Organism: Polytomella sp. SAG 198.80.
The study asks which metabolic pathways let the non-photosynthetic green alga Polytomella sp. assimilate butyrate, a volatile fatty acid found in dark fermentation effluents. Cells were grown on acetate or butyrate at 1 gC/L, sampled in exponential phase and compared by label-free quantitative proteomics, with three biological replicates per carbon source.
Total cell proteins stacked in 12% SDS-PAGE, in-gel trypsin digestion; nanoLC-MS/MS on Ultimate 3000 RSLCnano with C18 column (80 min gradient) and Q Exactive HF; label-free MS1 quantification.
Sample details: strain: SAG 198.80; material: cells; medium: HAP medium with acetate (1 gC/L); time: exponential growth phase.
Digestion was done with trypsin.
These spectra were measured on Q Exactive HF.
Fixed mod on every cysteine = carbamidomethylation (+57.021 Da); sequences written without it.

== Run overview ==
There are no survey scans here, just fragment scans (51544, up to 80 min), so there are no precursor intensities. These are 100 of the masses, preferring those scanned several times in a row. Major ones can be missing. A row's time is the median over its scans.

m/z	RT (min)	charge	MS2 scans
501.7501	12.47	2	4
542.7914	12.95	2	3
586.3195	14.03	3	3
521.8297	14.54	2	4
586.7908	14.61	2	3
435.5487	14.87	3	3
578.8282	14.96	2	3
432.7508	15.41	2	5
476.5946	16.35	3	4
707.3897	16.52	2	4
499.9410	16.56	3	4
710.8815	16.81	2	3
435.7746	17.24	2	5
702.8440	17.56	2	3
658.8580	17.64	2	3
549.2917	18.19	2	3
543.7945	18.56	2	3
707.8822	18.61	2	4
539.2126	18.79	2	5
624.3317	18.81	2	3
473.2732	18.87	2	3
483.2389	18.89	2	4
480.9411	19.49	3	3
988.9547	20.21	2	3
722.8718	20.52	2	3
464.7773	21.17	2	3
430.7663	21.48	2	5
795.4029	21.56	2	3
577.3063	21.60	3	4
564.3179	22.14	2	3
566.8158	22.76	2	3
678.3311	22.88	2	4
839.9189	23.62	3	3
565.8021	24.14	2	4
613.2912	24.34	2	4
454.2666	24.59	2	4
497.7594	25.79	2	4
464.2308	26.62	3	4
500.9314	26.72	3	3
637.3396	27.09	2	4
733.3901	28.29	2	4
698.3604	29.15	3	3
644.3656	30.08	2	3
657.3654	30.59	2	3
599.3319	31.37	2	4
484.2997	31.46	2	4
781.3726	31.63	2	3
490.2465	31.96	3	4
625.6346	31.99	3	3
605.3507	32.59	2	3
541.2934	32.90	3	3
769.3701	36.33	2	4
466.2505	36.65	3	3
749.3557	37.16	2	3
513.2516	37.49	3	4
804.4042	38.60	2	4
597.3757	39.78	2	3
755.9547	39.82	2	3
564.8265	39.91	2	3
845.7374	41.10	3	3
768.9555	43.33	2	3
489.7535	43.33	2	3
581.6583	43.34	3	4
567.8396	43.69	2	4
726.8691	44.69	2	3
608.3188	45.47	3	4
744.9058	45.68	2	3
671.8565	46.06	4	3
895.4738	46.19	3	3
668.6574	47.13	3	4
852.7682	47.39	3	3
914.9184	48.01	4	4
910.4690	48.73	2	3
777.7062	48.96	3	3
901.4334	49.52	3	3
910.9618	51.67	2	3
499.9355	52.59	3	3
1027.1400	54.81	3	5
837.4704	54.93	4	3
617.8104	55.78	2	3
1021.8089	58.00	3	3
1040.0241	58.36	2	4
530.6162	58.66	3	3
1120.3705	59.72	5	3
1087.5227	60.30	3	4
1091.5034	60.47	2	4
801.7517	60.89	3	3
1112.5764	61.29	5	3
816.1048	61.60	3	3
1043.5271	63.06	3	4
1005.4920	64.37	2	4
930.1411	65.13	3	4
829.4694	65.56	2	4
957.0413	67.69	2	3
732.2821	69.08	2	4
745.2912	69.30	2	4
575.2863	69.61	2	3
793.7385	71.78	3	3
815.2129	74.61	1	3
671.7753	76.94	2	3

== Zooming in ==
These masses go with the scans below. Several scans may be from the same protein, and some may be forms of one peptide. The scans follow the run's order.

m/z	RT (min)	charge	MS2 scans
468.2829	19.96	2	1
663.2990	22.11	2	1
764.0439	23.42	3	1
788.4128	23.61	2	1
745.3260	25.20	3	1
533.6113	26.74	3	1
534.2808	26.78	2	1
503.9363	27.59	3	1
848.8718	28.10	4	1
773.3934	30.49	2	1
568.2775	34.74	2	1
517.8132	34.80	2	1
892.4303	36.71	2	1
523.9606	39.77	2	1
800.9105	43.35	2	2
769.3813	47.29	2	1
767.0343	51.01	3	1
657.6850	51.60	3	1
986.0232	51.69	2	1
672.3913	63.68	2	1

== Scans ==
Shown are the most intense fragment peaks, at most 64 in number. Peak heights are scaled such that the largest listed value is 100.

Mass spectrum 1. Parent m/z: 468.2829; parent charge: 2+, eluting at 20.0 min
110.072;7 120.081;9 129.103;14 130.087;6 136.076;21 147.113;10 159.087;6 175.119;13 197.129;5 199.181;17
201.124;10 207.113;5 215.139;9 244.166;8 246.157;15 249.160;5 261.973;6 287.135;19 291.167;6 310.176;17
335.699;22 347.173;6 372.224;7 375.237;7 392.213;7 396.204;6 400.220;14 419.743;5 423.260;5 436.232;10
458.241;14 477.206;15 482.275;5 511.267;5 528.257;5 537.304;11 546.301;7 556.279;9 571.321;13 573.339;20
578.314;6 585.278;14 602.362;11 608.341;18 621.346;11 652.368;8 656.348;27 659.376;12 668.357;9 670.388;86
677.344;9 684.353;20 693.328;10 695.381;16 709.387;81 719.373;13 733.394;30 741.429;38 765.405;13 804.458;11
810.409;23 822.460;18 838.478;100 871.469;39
Best candidate: LLTANIYK
Posterior probability: 99%
Peak identities: y(6) = 709.387; Imm-Y = 136.076; int(TAN) = 287.135; y(5) = 608.341; y(2) = 310.176; a(2) = 199.181; y(1)-H2O = 129.103; int(LTAN) = 400.220; y(4) = 537.304; y(7)-H2O = 804.458; y(1) = 147.113; y(1)-NH3 = 130.087; y(3) = 423.260

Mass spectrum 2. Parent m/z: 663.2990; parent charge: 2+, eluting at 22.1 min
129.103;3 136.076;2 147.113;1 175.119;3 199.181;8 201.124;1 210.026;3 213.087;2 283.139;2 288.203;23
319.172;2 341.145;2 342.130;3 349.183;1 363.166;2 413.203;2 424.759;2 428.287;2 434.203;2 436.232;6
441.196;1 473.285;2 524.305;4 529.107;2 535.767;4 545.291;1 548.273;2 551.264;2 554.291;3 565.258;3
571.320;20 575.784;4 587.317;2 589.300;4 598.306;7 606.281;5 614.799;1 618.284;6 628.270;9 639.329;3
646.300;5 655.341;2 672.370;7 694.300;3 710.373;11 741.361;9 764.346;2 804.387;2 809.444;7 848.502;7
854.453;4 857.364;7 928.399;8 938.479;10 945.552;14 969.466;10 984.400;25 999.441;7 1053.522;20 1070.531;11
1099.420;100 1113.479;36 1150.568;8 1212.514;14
Best candidate: none found

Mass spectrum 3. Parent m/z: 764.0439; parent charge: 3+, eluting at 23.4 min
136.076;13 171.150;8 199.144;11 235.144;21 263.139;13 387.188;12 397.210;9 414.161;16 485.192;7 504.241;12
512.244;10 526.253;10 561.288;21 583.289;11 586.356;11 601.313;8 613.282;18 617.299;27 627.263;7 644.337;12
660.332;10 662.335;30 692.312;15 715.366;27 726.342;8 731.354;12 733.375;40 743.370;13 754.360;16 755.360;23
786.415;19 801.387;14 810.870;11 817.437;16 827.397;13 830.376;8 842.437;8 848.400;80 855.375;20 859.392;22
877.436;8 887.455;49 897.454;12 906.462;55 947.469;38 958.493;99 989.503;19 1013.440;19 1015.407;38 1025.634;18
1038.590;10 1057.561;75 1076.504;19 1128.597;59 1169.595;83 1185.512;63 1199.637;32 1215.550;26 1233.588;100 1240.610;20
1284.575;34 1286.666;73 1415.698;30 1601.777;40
Best candidate: VYTDPLGEESAAVATANNDKPK
Posterior probability: 99%
Peak identities: y(9) = 958.493; y(10) = 1057.561; y(13) = 1286.666; y(11) = 1128.597; y(18)++ = 906.462; y(8) = 887.455; y(16) = 1601.777; y(12) = 1199.637; y(14) = 1415.698; y(6) = 715.366; b(12)-H2O = 1215.550; a(2) = 235.144; y(7) = 786.415; int(PLGEES) = 613.282; y(16)++ = 801.387; b(2) = 263.139; Imm-Y = 136.076; y(18)-H2O++ = 897.454; int(PLGEE) = 526.253; int(PLGE) = 397.210
Another precursor seems to contribute: QLVGICYTEDEAK, charge 2, m/z 763.36; its peaks: y(6) = 692.312; y(7) = 855.375; y(8) = 1015.407; y(10) = 1185.512; y(11) = 1284.575

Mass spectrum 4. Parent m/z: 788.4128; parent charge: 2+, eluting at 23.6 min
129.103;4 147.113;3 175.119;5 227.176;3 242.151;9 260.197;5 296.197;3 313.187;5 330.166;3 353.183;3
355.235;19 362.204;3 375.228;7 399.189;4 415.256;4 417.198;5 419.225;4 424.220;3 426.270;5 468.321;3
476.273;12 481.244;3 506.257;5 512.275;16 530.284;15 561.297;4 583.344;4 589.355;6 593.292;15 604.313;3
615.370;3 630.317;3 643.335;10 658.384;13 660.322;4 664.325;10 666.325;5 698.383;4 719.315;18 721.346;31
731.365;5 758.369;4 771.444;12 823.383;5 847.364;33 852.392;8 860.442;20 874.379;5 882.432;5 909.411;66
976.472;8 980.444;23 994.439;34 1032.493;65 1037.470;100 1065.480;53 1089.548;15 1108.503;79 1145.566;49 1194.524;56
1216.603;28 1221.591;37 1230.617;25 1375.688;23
Best candidate: LLQLAGAGMGASSGGSAK
Posterior probability: 99%
Peak identities: y(13) = 1037.470; y(14) = 1108.503; y(11) = 909.411; y(15) = 1221.591; y(9) = 721.346; y(12) = 980.444; b(3) = 355.235; y(7) = 593.292; y(8) = 664.325; int(LAG) = 242.151; y(10) = 852.392; y(16)-H2O++ = 666.325; int(LQLA) = 426.270; int(QLA) = 313.187; y(6) = 506.257; y(1)-H2O = 129.103; y(5) = 419.225; b(2) = 227.176; b(4) = 468.321; y(4) = 362.204; y(1) = 147.113

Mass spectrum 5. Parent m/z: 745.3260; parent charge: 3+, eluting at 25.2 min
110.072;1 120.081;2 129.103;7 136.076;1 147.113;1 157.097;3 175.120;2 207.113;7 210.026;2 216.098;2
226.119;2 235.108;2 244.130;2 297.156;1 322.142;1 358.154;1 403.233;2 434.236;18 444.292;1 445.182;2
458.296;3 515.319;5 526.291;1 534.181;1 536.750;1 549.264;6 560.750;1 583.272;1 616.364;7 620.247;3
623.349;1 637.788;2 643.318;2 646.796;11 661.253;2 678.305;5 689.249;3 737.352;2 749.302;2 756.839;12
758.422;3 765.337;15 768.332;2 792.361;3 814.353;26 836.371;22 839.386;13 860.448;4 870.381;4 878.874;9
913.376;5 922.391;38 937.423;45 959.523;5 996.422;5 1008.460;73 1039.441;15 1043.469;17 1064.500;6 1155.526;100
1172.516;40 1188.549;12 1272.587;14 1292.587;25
Best candidate: GVSFSEN(+0.98)GYHFATASEDGTTR
Posterior probability: 99%
Peak identities: y(11) = 1155.526; y(10) = 1008.460; y(9) = 937.423; y(17)++ = 922.391; y(15)++ = 814.353; y(12) = 1292.587; y(8) = 836.371; y(4) = 434.236; y(7) = 765.337; y(19)++ = 1039.441; y(14)++ = 756.839; y(12)++ = 646.796; y(16)++ = 878.874; int(SF-CO) = 207.113; a(2) = 129.103; y(5) = 549.264; y(17)-H2O++ = 913.376; y(6) = 678.305; b(2) = 157.097; b(3) = 244.130; Imm-F = 120.081; y(1) = 175.120; int(SF) = 235.108; y(12)-H2O++ = 637.788; b(3)-H2O = 226.119; Imm-H = 110.072; Imm-Y = 136.076; int(SFS) = 322.142

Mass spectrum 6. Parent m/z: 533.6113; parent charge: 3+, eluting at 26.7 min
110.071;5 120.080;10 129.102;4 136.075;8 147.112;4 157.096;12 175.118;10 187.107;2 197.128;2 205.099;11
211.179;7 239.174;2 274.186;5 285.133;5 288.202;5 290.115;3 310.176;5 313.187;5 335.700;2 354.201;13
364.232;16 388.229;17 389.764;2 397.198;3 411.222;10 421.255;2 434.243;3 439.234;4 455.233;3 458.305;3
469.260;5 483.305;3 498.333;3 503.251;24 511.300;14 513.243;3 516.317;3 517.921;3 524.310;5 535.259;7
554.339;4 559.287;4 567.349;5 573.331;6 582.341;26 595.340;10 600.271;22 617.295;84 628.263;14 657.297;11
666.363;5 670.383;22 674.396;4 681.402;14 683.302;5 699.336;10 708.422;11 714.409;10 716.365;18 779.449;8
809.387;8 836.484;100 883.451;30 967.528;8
Best candidate: LLHFAVSDVNDNVR
Posterior probability: 99%
Peak identities: y(5) = 617.295; b(5) = 582.341; y(4) = 503.251; y(5)-NH3 = 600.271; y(6) = 716.365; y(3) = 388.229; b(3) = 364.232; b(4) = 511.300; b(6) = 681.402; Imm-F = 120.080; y(1) = 175.118; y(6)-NH3 = 699.336; Imm-H = 110.071; y(2) = 274.186; int(HF) = 285.133; a(5) = 554.339; a(4) = 483.305; int(VS) = 187.107

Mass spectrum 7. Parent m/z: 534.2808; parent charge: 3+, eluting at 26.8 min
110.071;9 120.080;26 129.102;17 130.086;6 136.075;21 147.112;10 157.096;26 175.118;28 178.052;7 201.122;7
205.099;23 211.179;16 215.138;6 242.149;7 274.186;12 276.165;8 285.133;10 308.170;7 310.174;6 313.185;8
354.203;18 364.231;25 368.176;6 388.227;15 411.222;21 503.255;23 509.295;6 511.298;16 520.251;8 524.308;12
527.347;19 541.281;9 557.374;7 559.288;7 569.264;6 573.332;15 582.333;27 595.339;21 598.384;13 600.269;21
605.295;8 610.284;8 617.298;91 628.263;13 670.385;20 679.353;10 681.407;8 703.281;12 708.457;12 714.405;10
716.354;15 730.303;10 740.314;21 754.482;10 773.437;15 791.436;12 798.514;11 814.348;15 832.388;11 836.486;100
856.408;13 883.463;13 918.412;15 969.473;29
Best candidate: LLHFAVSDVNDNVR selected as M+2
Posterior probability: 99%
Peak identities: y(5) = 617.298; y(1) = 175.118; b(5) = 582.333; Imm-F = 120.080; b(3) = 364.231; y(4) = 503.255; y(5)-NH3 = 600.269; b(4) = 511.298; y(3) = 388.227; y(8) = 918.412; b(8) = 883.463; y(2) = 274.186; Imm-H = 110.071; b(6) = 681.407

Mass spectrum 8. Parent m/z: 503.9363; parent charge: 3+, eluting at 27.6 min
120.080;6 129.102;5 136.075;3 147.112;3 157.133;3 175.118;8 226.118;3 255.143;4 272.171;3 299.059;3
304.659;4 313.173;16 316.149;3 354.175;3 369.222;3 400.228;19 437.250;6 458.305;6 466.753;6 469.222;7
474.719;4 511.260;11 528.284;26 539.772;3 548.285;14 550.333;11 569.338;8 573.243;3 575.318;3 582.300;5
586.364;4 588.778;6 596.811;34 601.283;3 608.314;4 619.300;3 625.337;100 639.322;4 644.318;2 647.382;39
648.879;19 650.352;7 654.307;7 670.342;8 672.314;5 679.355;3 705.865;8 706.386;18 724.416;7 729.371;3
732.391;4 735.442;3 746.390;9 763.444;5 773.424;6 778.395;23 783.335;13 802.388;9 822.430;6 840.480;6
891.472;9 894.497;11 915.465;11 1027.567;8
Best candidate: VAFPYLYNNRPR
Posterior probability: 99%
Peak identities: y(9)++ = 596.811; y(8)++ = 548.285; y(7)-NH3 = 915.465; y(6)-NH3 = 802.388; y(11)++ = 705.865; y(10)++ = 670.342; y(1) = 175.118; Imm-F = 120.080; y(7)++ = 466.753; y(5)-NH3 = 639.322; y(2)-NH3 = 255.143; Imm-Y = 136.075; y(2) = 272.171; y(8)-NH3++ = 539.772

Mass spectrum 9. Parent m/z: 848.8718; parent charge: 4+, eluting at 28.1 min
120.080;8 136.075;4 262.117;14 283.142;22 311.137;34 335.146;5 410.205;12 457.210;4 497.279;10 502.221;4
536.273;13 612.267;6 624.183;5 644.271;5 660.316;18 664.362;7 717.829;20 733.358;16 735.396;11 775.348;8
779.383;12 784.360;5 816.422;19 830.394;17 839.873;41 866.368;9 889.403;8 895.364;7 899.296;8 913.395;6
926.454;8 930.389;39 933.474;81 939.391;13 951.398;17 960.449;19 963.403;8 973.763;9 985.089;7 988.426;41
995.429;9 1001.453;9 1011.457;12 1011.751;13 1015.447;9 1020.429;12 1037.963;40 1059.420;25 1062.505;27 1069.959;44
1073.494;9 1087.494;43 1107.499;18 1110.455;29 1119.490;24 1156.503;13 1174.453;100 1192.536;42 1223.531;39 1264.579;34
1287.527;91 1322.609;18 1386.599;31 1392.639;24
Best candidate: FNVNNENDAHVVVM(+15.99)DEDDISRDDVIGECR
Posterior probability: 90%
Peak identities: y(18)++ = 1069.959; y(19)-CH4SO++ = 1087.494; y(14)++ = 839.873; y(17)-CH4SO++ = 988.426; y(18)-CH4SO++ = 1037.963; y(21)++ = 1223.531; y(19)++ = 1119.490; y(12)++ = 717.829; y(11)++ = 660.316; y(6) = 733.358; b(2) = 262.117; y(17)++ = 1020.429; y(8) = 963.403; Imm-F = 120.080; y(13)++ = 775.348; b(16)-H2O++ = 913.395; y(2) = 335.146; b(4)-H2O = 457.210

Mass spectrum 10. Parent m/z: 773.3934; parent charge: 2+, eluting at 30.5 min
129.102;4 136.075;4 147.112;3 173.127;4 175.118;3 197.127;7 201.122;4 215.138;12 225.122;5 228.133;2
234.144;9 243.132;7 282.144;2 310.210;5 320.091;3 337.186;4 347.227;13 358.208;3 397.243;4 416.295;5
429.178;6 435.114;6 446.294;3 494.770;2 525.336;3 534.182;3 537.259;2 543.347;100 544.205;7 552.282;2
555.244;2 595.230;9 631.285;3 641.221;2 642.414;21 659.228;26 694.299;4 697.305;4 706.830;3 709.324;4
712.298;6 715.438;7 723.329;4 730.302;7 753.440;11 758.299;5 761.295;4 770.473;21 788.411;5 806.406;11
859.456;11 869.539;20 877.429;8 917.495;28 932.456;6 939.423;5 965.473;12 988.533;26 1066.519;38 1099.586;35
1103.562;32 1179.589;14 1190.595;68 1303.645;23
Best candidate: ELGM(+15.99)DDVQVPVLSK
Posterior probability: 99%
Peak identities: y(5) = 543.347; y(10) = 1099.586; b(6)-H2O = 659.228; y(12) = 1303.645; y(6) = 642.414; y(7) = 770.473; y(8) = 869.539; y(3) = 347.227; a(2) = 215.138; y(7)-NH3 = 753.440; y(2) = 234.144; int(VP) = 197.127; b(2) = 243.132; b(5)-H2O = 544.205; b(4)-H2O = 429.178; int(GM(+15.99)DD) = 435.114; b(7)-H2O = 758.299; int(PVL) = 310.210; b(2)-H2O = 225.122; int(LS) = 201.122; int(LS-CO) = 173.127; y(1)-H2O = 129.102; int(PVLS) = 397.243; y(4) = 446.294; y(5)-H2O = 525.336; int(GM(+15.99)D) = 320.091; y(1) = 147.112; int(VQ) = 228.133; b(3)-H2O = 282.144

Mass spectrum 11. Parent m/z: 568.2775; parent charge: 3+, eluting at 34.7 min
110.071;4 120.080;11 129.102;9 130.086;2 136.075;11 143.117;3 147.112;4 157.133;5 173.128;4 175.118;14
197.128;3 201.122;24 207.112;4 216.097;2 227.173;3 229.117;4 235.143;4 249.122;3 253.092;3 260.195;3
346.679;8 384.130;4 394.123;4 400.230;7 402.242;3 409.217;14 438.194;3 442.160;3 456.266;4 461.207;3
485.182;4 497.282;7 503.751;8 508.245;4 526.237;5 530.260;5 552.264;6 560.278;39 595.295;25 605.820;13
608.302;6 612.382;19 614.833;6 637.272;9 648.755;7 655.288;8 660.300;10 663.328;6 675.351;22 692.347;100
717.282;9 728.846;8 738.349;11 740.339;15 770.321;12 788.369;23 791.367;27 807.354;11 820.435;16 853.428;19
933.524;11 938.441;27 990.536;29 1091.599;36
Best candidate: DIMDHTGIKPWFSR
Posterior probability: 99%
Peak identities: y(5) = 692.347; y(9) = 1091.599; y(8) = 990.536; y(4) = 595.295; a(2) = 201.122; y(6) = 820.435; y(1) = 175.118; y(3) = 409.217; y(10)-H2O++ = 605.820; b(7) = 770.321; y(7) = 933.524; Imm-F = 120.080; y(12)-H2O++ = 728.846; y(5)++ = 346.679; y(11)-H2O++ = 663.328; y(10)++ = 614.833; Imm-H = 110.071; int(MDHT) = 485.182; b(2) = 229.117; int(MDH) = 384.130; int(DH) = 253.092

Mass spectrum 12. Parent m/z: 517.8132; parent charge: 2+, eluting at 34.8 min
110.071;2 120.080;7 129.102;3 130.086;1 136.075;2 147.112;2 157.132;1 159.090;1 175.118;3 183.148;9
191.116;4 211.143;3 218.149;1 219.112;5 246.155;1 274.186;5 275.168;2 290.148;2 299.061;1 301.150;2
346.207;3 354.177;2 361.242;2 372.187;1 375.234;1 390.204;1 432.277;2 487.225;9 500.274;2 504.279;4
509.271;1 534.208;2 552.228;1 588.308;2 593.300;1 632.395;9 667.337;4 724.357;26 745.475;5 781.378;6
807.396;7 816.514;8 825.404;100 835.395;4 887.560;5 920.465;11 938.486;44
Best candidate: FAAILSATLK
Posterior probability: 99%
Peak identities: y(6) = 632.395; y(8) = 816.514; Imm-F = 120.080; y(9) = 887.560; b(2) = 219.112; y(7) = 745.475; a(2) = 191.116; y(1)-H2O = 129.102; b(3) = 290.148; y(1) = 147.112; y(4) = 432.277; y(3) = 361.242; y(1)-NH3 = 130.086

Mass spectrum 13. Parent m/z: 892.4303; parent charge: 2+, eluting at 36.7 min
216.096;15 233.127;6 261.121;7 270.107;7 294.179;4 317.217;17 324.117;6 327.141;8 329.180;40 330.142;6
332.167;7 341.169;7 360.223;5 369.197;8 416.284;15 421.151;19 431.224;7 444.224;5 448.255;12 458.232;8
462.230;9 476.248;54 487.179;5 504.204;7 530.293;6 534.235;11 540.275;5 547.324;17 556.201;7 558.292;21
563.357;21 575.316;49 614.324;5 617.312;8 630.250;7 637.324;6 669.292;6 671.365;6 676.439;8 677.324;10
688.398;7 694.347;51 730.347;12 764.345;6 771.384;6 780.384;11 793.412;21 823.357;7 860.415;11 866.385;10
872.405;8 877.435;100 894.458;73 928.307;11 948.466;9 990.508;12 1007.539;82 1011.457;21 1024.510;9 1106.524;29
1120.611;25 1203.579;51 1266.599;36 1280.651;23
Best candidate: QDPYCIITVGNQTFK
Posterior probability: 99%
Peak identities: y(8)-NH3 = 877.435; y(9) = 1007.539; y(8) = 894.458; y(6) = 694.347; y(11) = 1280.651; y(7) = 793.412; int(PYC) = 421.151; a(2) = 216.096; y(9)-NH3 = 990.508; int(PYCI) = 534.235; y(6)-NH3 = 677.324; b(4) = 504.204; b(3)-NH3 = 324.117; y(5) = 637.324; b(4)-NH3 = 487.179; y(2) = 294.179

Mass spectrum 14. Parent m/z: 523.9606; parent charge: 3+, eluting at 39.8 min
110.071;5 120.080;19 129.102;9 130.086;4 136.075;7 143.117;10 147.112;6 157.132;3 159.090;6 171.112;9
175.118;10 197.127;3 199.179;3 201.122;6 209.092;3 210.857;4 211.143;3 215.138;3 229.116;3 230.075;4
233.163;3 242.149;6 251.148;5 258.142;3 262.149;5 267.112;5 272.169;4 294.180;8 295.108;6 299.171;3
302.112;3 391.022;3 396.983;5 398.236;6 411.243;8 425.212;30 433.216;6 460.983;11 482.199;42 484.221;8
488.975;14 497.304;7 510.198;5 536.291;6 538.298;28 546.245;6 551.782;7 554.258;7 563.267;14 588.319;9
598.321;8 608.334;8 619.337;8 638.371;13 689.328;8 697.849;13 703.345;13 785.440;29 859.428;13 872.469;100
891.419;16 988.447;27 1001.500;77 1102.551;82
Best candidate: AVALLTESFNLHVR
Posterior probability: 99%
Peak identities: y(7) = 872.469; y(9) = 1102.551; y(8) = 1001.500; b(8) = 785.440; Imm-F = 120.080; y(5) = 638.371; y(1) = 175.118; a(2) = 143.117; b(2) = 171.112; y(10)++ = 608.334; y(3) = 411.243; y(9)++ = 551.782; b(3) = 242.149; Imm-H = 110.071; int(LH) = 251.148; int(LT) = 215.138; int(LT-H2O) = 197.127

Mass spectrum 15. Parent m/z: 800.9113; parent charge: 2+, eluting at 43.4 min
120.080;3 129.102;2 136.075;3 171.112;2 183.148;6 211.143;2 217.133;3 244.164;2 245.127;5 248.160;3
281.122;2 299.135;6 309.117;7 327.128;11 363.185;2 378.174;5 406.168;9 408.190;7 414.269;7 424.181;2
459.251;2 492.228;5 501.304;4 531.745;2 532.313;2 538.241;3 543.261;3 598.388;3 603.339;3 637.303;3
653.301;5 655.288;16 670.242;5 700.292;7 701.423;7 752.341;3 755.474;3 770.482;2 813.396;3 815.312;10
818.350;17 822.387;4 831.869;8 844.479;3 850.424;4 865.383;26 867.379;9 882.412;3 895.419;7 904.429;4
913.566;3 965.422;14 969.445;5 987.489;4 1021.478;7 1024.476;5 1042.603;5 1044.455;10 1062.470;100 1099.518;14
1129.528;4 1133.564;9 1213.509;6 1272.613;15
Best candidate: QEWDEIVSLSPVAK
Posterior probability: 90%
Peak identities: y(7) = 701.423; y(4) = 414.269; b(8)-H2O = 969.445; b(5)-H2O = 670.242; y(10) = 1042.603; y(5) = 501.304; b(7)-H2O = 882.412; y(9) = 913.566; y(1)-H2O = 129.102

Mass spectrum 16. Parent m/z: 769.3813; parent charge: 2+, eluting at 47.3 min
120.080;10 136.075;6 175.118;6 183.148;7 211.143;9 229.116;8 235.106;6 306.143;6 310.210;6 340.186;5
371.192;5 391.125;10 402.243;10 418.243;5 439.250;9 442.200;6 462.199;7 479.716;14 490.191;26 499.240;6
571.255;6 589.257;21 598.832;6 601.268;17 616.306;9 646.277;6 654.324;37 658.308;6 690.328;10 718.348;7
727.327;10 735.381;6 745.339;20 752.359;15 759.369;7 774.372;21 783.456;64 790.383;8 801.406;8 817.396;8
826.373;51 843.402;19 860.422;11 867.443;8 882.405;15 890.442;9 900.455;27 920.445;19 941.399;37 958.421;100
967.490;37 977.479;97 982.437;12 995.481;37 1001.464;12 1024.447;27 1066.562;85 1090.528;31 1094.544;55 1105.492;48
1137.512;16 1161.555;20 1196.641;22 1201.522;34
Best candidate: M(+15.99)QDVVGPSAGFVEAL selected as M+2
Posterior probability: 60%
Peak identities: b(10) = 958.421; b(11) = 1105.492; b(10)-NH3 = 941.399; b(4) = 490.191; b(5) = 589.257; b(3) = 391.125; Imm-F = 120.080; y(9) = 890.442; a(4) = 462.199; prec-H2O++ = 759.369; b(5)-H2O = 571.255; b(6) = 646.277

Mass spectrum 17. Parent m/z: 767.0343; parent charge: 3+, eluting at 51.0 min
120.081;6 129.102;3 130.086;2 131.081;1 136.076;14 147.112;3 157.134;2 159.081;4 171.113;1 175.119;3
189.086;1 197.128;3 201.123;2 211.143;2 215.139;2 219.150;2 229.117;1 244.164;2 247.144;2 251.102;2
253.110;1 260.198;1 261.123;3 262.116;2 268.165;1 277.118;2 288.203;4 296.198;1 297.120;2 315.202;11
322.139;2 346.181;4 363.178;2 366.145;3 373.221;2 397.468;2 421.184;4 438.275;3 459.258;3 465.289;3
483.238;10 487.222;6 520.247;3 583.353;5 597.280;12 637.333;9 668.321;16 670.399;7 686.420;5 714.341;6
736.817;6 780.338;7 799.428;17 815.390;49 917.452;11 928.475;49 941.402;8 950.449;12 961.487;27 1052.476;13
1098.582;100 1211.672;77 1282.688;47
Best candidate: SAYSEGGAM(+15.99)FALGLIFANHGNR
Posterior probability: 98%
Peak identities: y(10) = 1098.582; y(11) = 1211.672; y(7) = 815.390; y(8) = 928.475; y(12) = 1282.688; y(6) = 668.321; Imm-Y = 136.076; y(5) = 597.280; y(4) = 483.238; Imm-F = 120.081; y(20)+++ = 714.341; y(3) = 346.181; y(1) = 175.119; int(AM(+15.99)F) = 366.145; int(YS) = 251.102; b(3) = 322.139; a(2) = 131.081; int(LG) = 171.113

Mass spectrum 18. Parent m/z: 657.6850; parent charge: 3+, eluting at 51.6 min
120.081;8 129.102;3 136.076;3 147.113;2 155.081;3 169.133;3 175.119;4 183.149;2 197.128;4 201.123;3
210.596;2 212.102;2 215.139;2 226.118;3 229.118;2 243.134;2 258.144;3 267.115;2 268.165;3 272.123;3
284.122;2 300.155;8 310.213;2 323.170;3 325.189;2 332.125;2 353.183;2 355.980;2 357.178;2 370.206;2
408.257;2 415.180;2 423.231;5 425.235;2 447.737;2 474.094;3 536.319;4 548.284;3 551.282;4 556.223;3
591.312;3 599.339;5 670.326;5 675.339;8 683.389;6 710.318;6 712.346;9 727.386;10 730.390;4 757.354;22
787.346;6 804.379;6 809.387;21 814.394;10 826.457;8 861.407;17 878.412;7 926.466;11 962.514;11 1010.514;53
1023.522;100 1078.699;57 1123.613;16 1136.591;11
Best candidate: AAELAGPPQLPNEFLTFR
Posterior probability: 90%
Peak identities: y(8) = 1023.522; y(9) = 1136.591; y(7) = 926.466; Imm-F = 120.081; y(5) = 683.389; y(3) = 423.231; y(1) = 175.119; y(4) = 536.319; int(AGP) = 226.118; int(PPQ) = 323.170; b(3) = 272.123; int(LPN) = 325.189

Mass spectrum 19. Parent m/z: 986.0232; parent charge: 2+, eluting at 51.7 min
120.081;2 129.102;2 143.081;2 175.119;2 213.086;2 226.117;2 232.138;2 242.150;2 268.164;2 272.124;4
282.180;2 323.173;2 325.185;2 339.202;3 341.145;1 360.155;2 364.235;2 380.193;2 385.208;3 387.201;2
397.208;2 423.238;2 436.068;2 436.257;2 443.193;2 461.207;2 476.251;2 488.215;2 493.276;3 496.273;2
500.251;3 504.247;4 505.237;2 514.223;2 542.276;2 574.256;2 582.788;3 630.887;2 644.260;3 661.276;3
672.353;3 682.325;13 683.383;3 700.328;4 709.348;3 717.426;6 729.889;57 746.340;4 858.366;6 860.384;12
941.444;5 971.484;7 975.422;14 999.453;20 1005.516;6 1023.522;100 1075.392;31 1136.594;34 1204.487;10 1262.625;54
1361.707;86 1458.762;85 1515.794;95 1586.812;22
Same neutral mass as scan 18, in a different charge state and at about the same time. Recurring here: scan 18's b(3), y(1), y(3), y(5), y(8) and y(9).
Best candidate: AAELAGPPQLPNEFLTFR
Posterior probability: 99%
Peak identities: y(8) = 1023.522; y(13) = 1515.794; y(11) = 1361.707; y(12) = 1458.762; y(12)++ = 729.889; y(9) = 1136.594; y(14) = 1586.812; y(8)-H2O = 1005.516; b(3) = 272.124; int(NEFL) = 504.247; y(5) = 683.383; y(11)-H2O++ = 672.353; int(PQL) = 339.202; b(4) = 385.208; int(PNEF) = 488.215; int(PPQL) = 436.257; y(3) = 423.238; int(PQ) = 226.117; y(1) = 175.119; int(LPN) = 325.185; int(QL) = 242.150; int(PPQ) = 323.173; b(2) = 143.081; Imm-F = 120.081; int(GPPQ) = 380.193; int(PNE) = 341.145

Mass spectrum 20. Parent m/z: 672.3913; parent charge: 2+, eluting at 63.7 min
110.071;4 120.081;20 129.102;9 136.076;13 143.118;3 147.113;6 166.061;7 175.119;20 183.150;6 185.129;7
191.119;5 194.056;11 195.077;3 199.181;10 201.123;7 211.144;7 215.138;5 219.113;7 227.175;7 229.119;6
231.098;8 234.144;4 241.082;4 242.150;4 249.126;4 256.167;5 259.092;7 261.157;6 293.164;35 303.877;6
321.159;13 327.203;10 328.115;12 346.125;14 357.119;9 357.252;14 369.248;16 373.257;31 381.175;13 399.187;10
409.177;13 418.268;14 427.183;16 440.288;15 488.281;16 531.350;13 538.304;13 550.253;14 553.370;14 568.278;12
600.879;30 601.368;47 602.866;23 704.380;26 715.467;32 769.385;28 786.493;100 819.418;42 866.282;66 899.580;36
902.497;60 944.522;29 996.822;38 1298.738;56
Best candidate: EESVIAAILALSK
Posterior probability: 90%
Peak identities: y(9) = 899.580; y(7) = 715.467; b(4)-H2O = 427.183; y(4) = 418.268; b(3) = 346.125; y(5) = 531.350; b(3)-H2O = 328.115; y(1)-H2O = 129.102; a(2) = 231.098; b(2) = 259.092; y(1) = 147.113; y(2) = 234.144; b(2)-H2O = 241.082

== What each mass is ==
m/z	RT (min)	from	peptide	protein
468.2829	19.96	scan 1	LLTANIYK	Prostaglandin E synthase 2 (A0A7S0Y748)
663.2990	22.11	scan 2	not assigned	-
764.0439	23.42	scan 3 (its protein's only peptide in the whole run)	VYTDPLGEESAAVATANNDKPK	Protein BCCIP homolog (A0A7S0YF68) (rests on one peptide)
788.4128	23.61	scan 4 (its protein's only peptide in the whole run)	LLQLAGAGMGASSGGSAK	Uncharacterized protein (A0A7S0UZZ1) (rests on one peptide)
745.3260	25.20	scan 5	GVSFSEN(+0.98)GYHFATASEDGTTR	Pre-mRNA-processing factor 19 (A0A7S0YHM9)
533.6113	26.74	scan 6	LLHFAVSDVNDNVR	26S proteasome regulatory subunit RPN2 C-terminal domain-containing protein (A0A7S0UZK3)
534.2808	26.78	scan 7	LLHFAVSDVNDNVR selected as M+2	26S proteasome regulatory subunit RPN2 C-terminal domain-containing protein (A0A7S0UZK3)
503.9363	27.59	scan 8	VAFPYLYNNRPR	MPN domain-containing protein (A0A7S0VJF4)
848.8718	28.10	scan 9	FNVNNENDAHVVVM(+15.99)DEDDISRDDVIGECR	C2 domain-containing protein (A0A7S0YQC7)
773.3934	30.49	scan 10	ELGM(+15.99)DDVQVPVLSK	C2 domain-containing protein (A0A7S0YQC7)
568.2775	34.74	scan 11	DIMDHTGIKPWFSR	Prostaglandin E synthase 2 (A0A7S0Y748)
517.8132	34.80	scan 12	FAAILSATLK	26S proteasome regulatory subunit RPN2 C-terminal domain-containing protein (A0A7S0UZK3)
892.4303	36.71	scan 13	QDPYCIITVGNQTFK	C2 domain-containing protein (A0A7S0YQC7)
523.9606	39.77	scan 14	AVALLTESFNLHVR	26S proteasome regulatory subunit RPN2 C-terminal domain-containing protein (A0A7S0UZK3)
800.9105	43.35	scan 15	QEWDEIVSLSPVAK	Pre-mRNA-processing factor 19 (A0A7S0YHM9)
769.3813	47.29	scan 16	M(+15.99)QDVVGPSAGFVEAL selected as M+2 (uncertain)	Prostaglandin E synthase 2 (A0A7S0Y748), if the peptide is right
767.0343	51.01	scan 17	SAYSEGGAM(+15.99)FALGLIFANHGNR	26S proteasome regulatory subunit RPN2 C-terminal domain-containing protein (A0A7S0UZK3)
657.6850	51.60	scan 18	AAELAGPPQLPNEFLTFR	MPN domain-containing protein (A0A7S0VJF4)
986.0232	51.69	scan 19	AAELAGPPQLPNEFLTFR	MPN domain-containing protein (A0A7S0VJF4)
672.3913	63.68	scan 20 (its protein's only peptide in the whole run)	EESVIAAILALSK	Uncharacterized protein (A0A7S0YHR9) (rests on one peptide)

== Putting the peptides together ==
- Scans 1 and 11: 2 peptides of Prostaglandin E synthase 2 (PPAR00522_LOCUS386, A0A7S0Y748, Polytomella parva). These scans cover residues 245-252 and 351-364 of its 379 residues. Scan 16 may belong here too.
- Scans 5 and 15: 2 peptides of Pre-mRNA-processing factor 19 (PPAR00522_LOCUS7383, A0A7S0YHM9, Polytomella parva). These scans cover residues 398-418 and 465-478 of its 524 residues.
- Scans 6, 7, 12, 14 and 17: 4 peptides of 26S proteasome regulatory subunit RPN2 C-terminal domain-containing protein (PPAR00522_LOCUS12300, A0A7S0UZK3, Polytomella parva). These scans cover residues 357-378, 528-541, 562-575 and 752-761 of its 793 residues.
- Scans 8, 18 and 19: 2 peptides of MPN domain-containing protein (PPAR00522_LOCUS19707, A0A7S0VJF4, Polytomella parva). These scans cover residues 346-357 and 1099-1116 of its 1289 residues.
- Scans 9, 10 and 13: 3 peptides of C2 domain-containing protein (PPAR00522_LOCUS21331, A0A7S0YQC7, Polytomella parva). These scans cover residues 27-41, 60-88 and 96-109 of its 215 residues.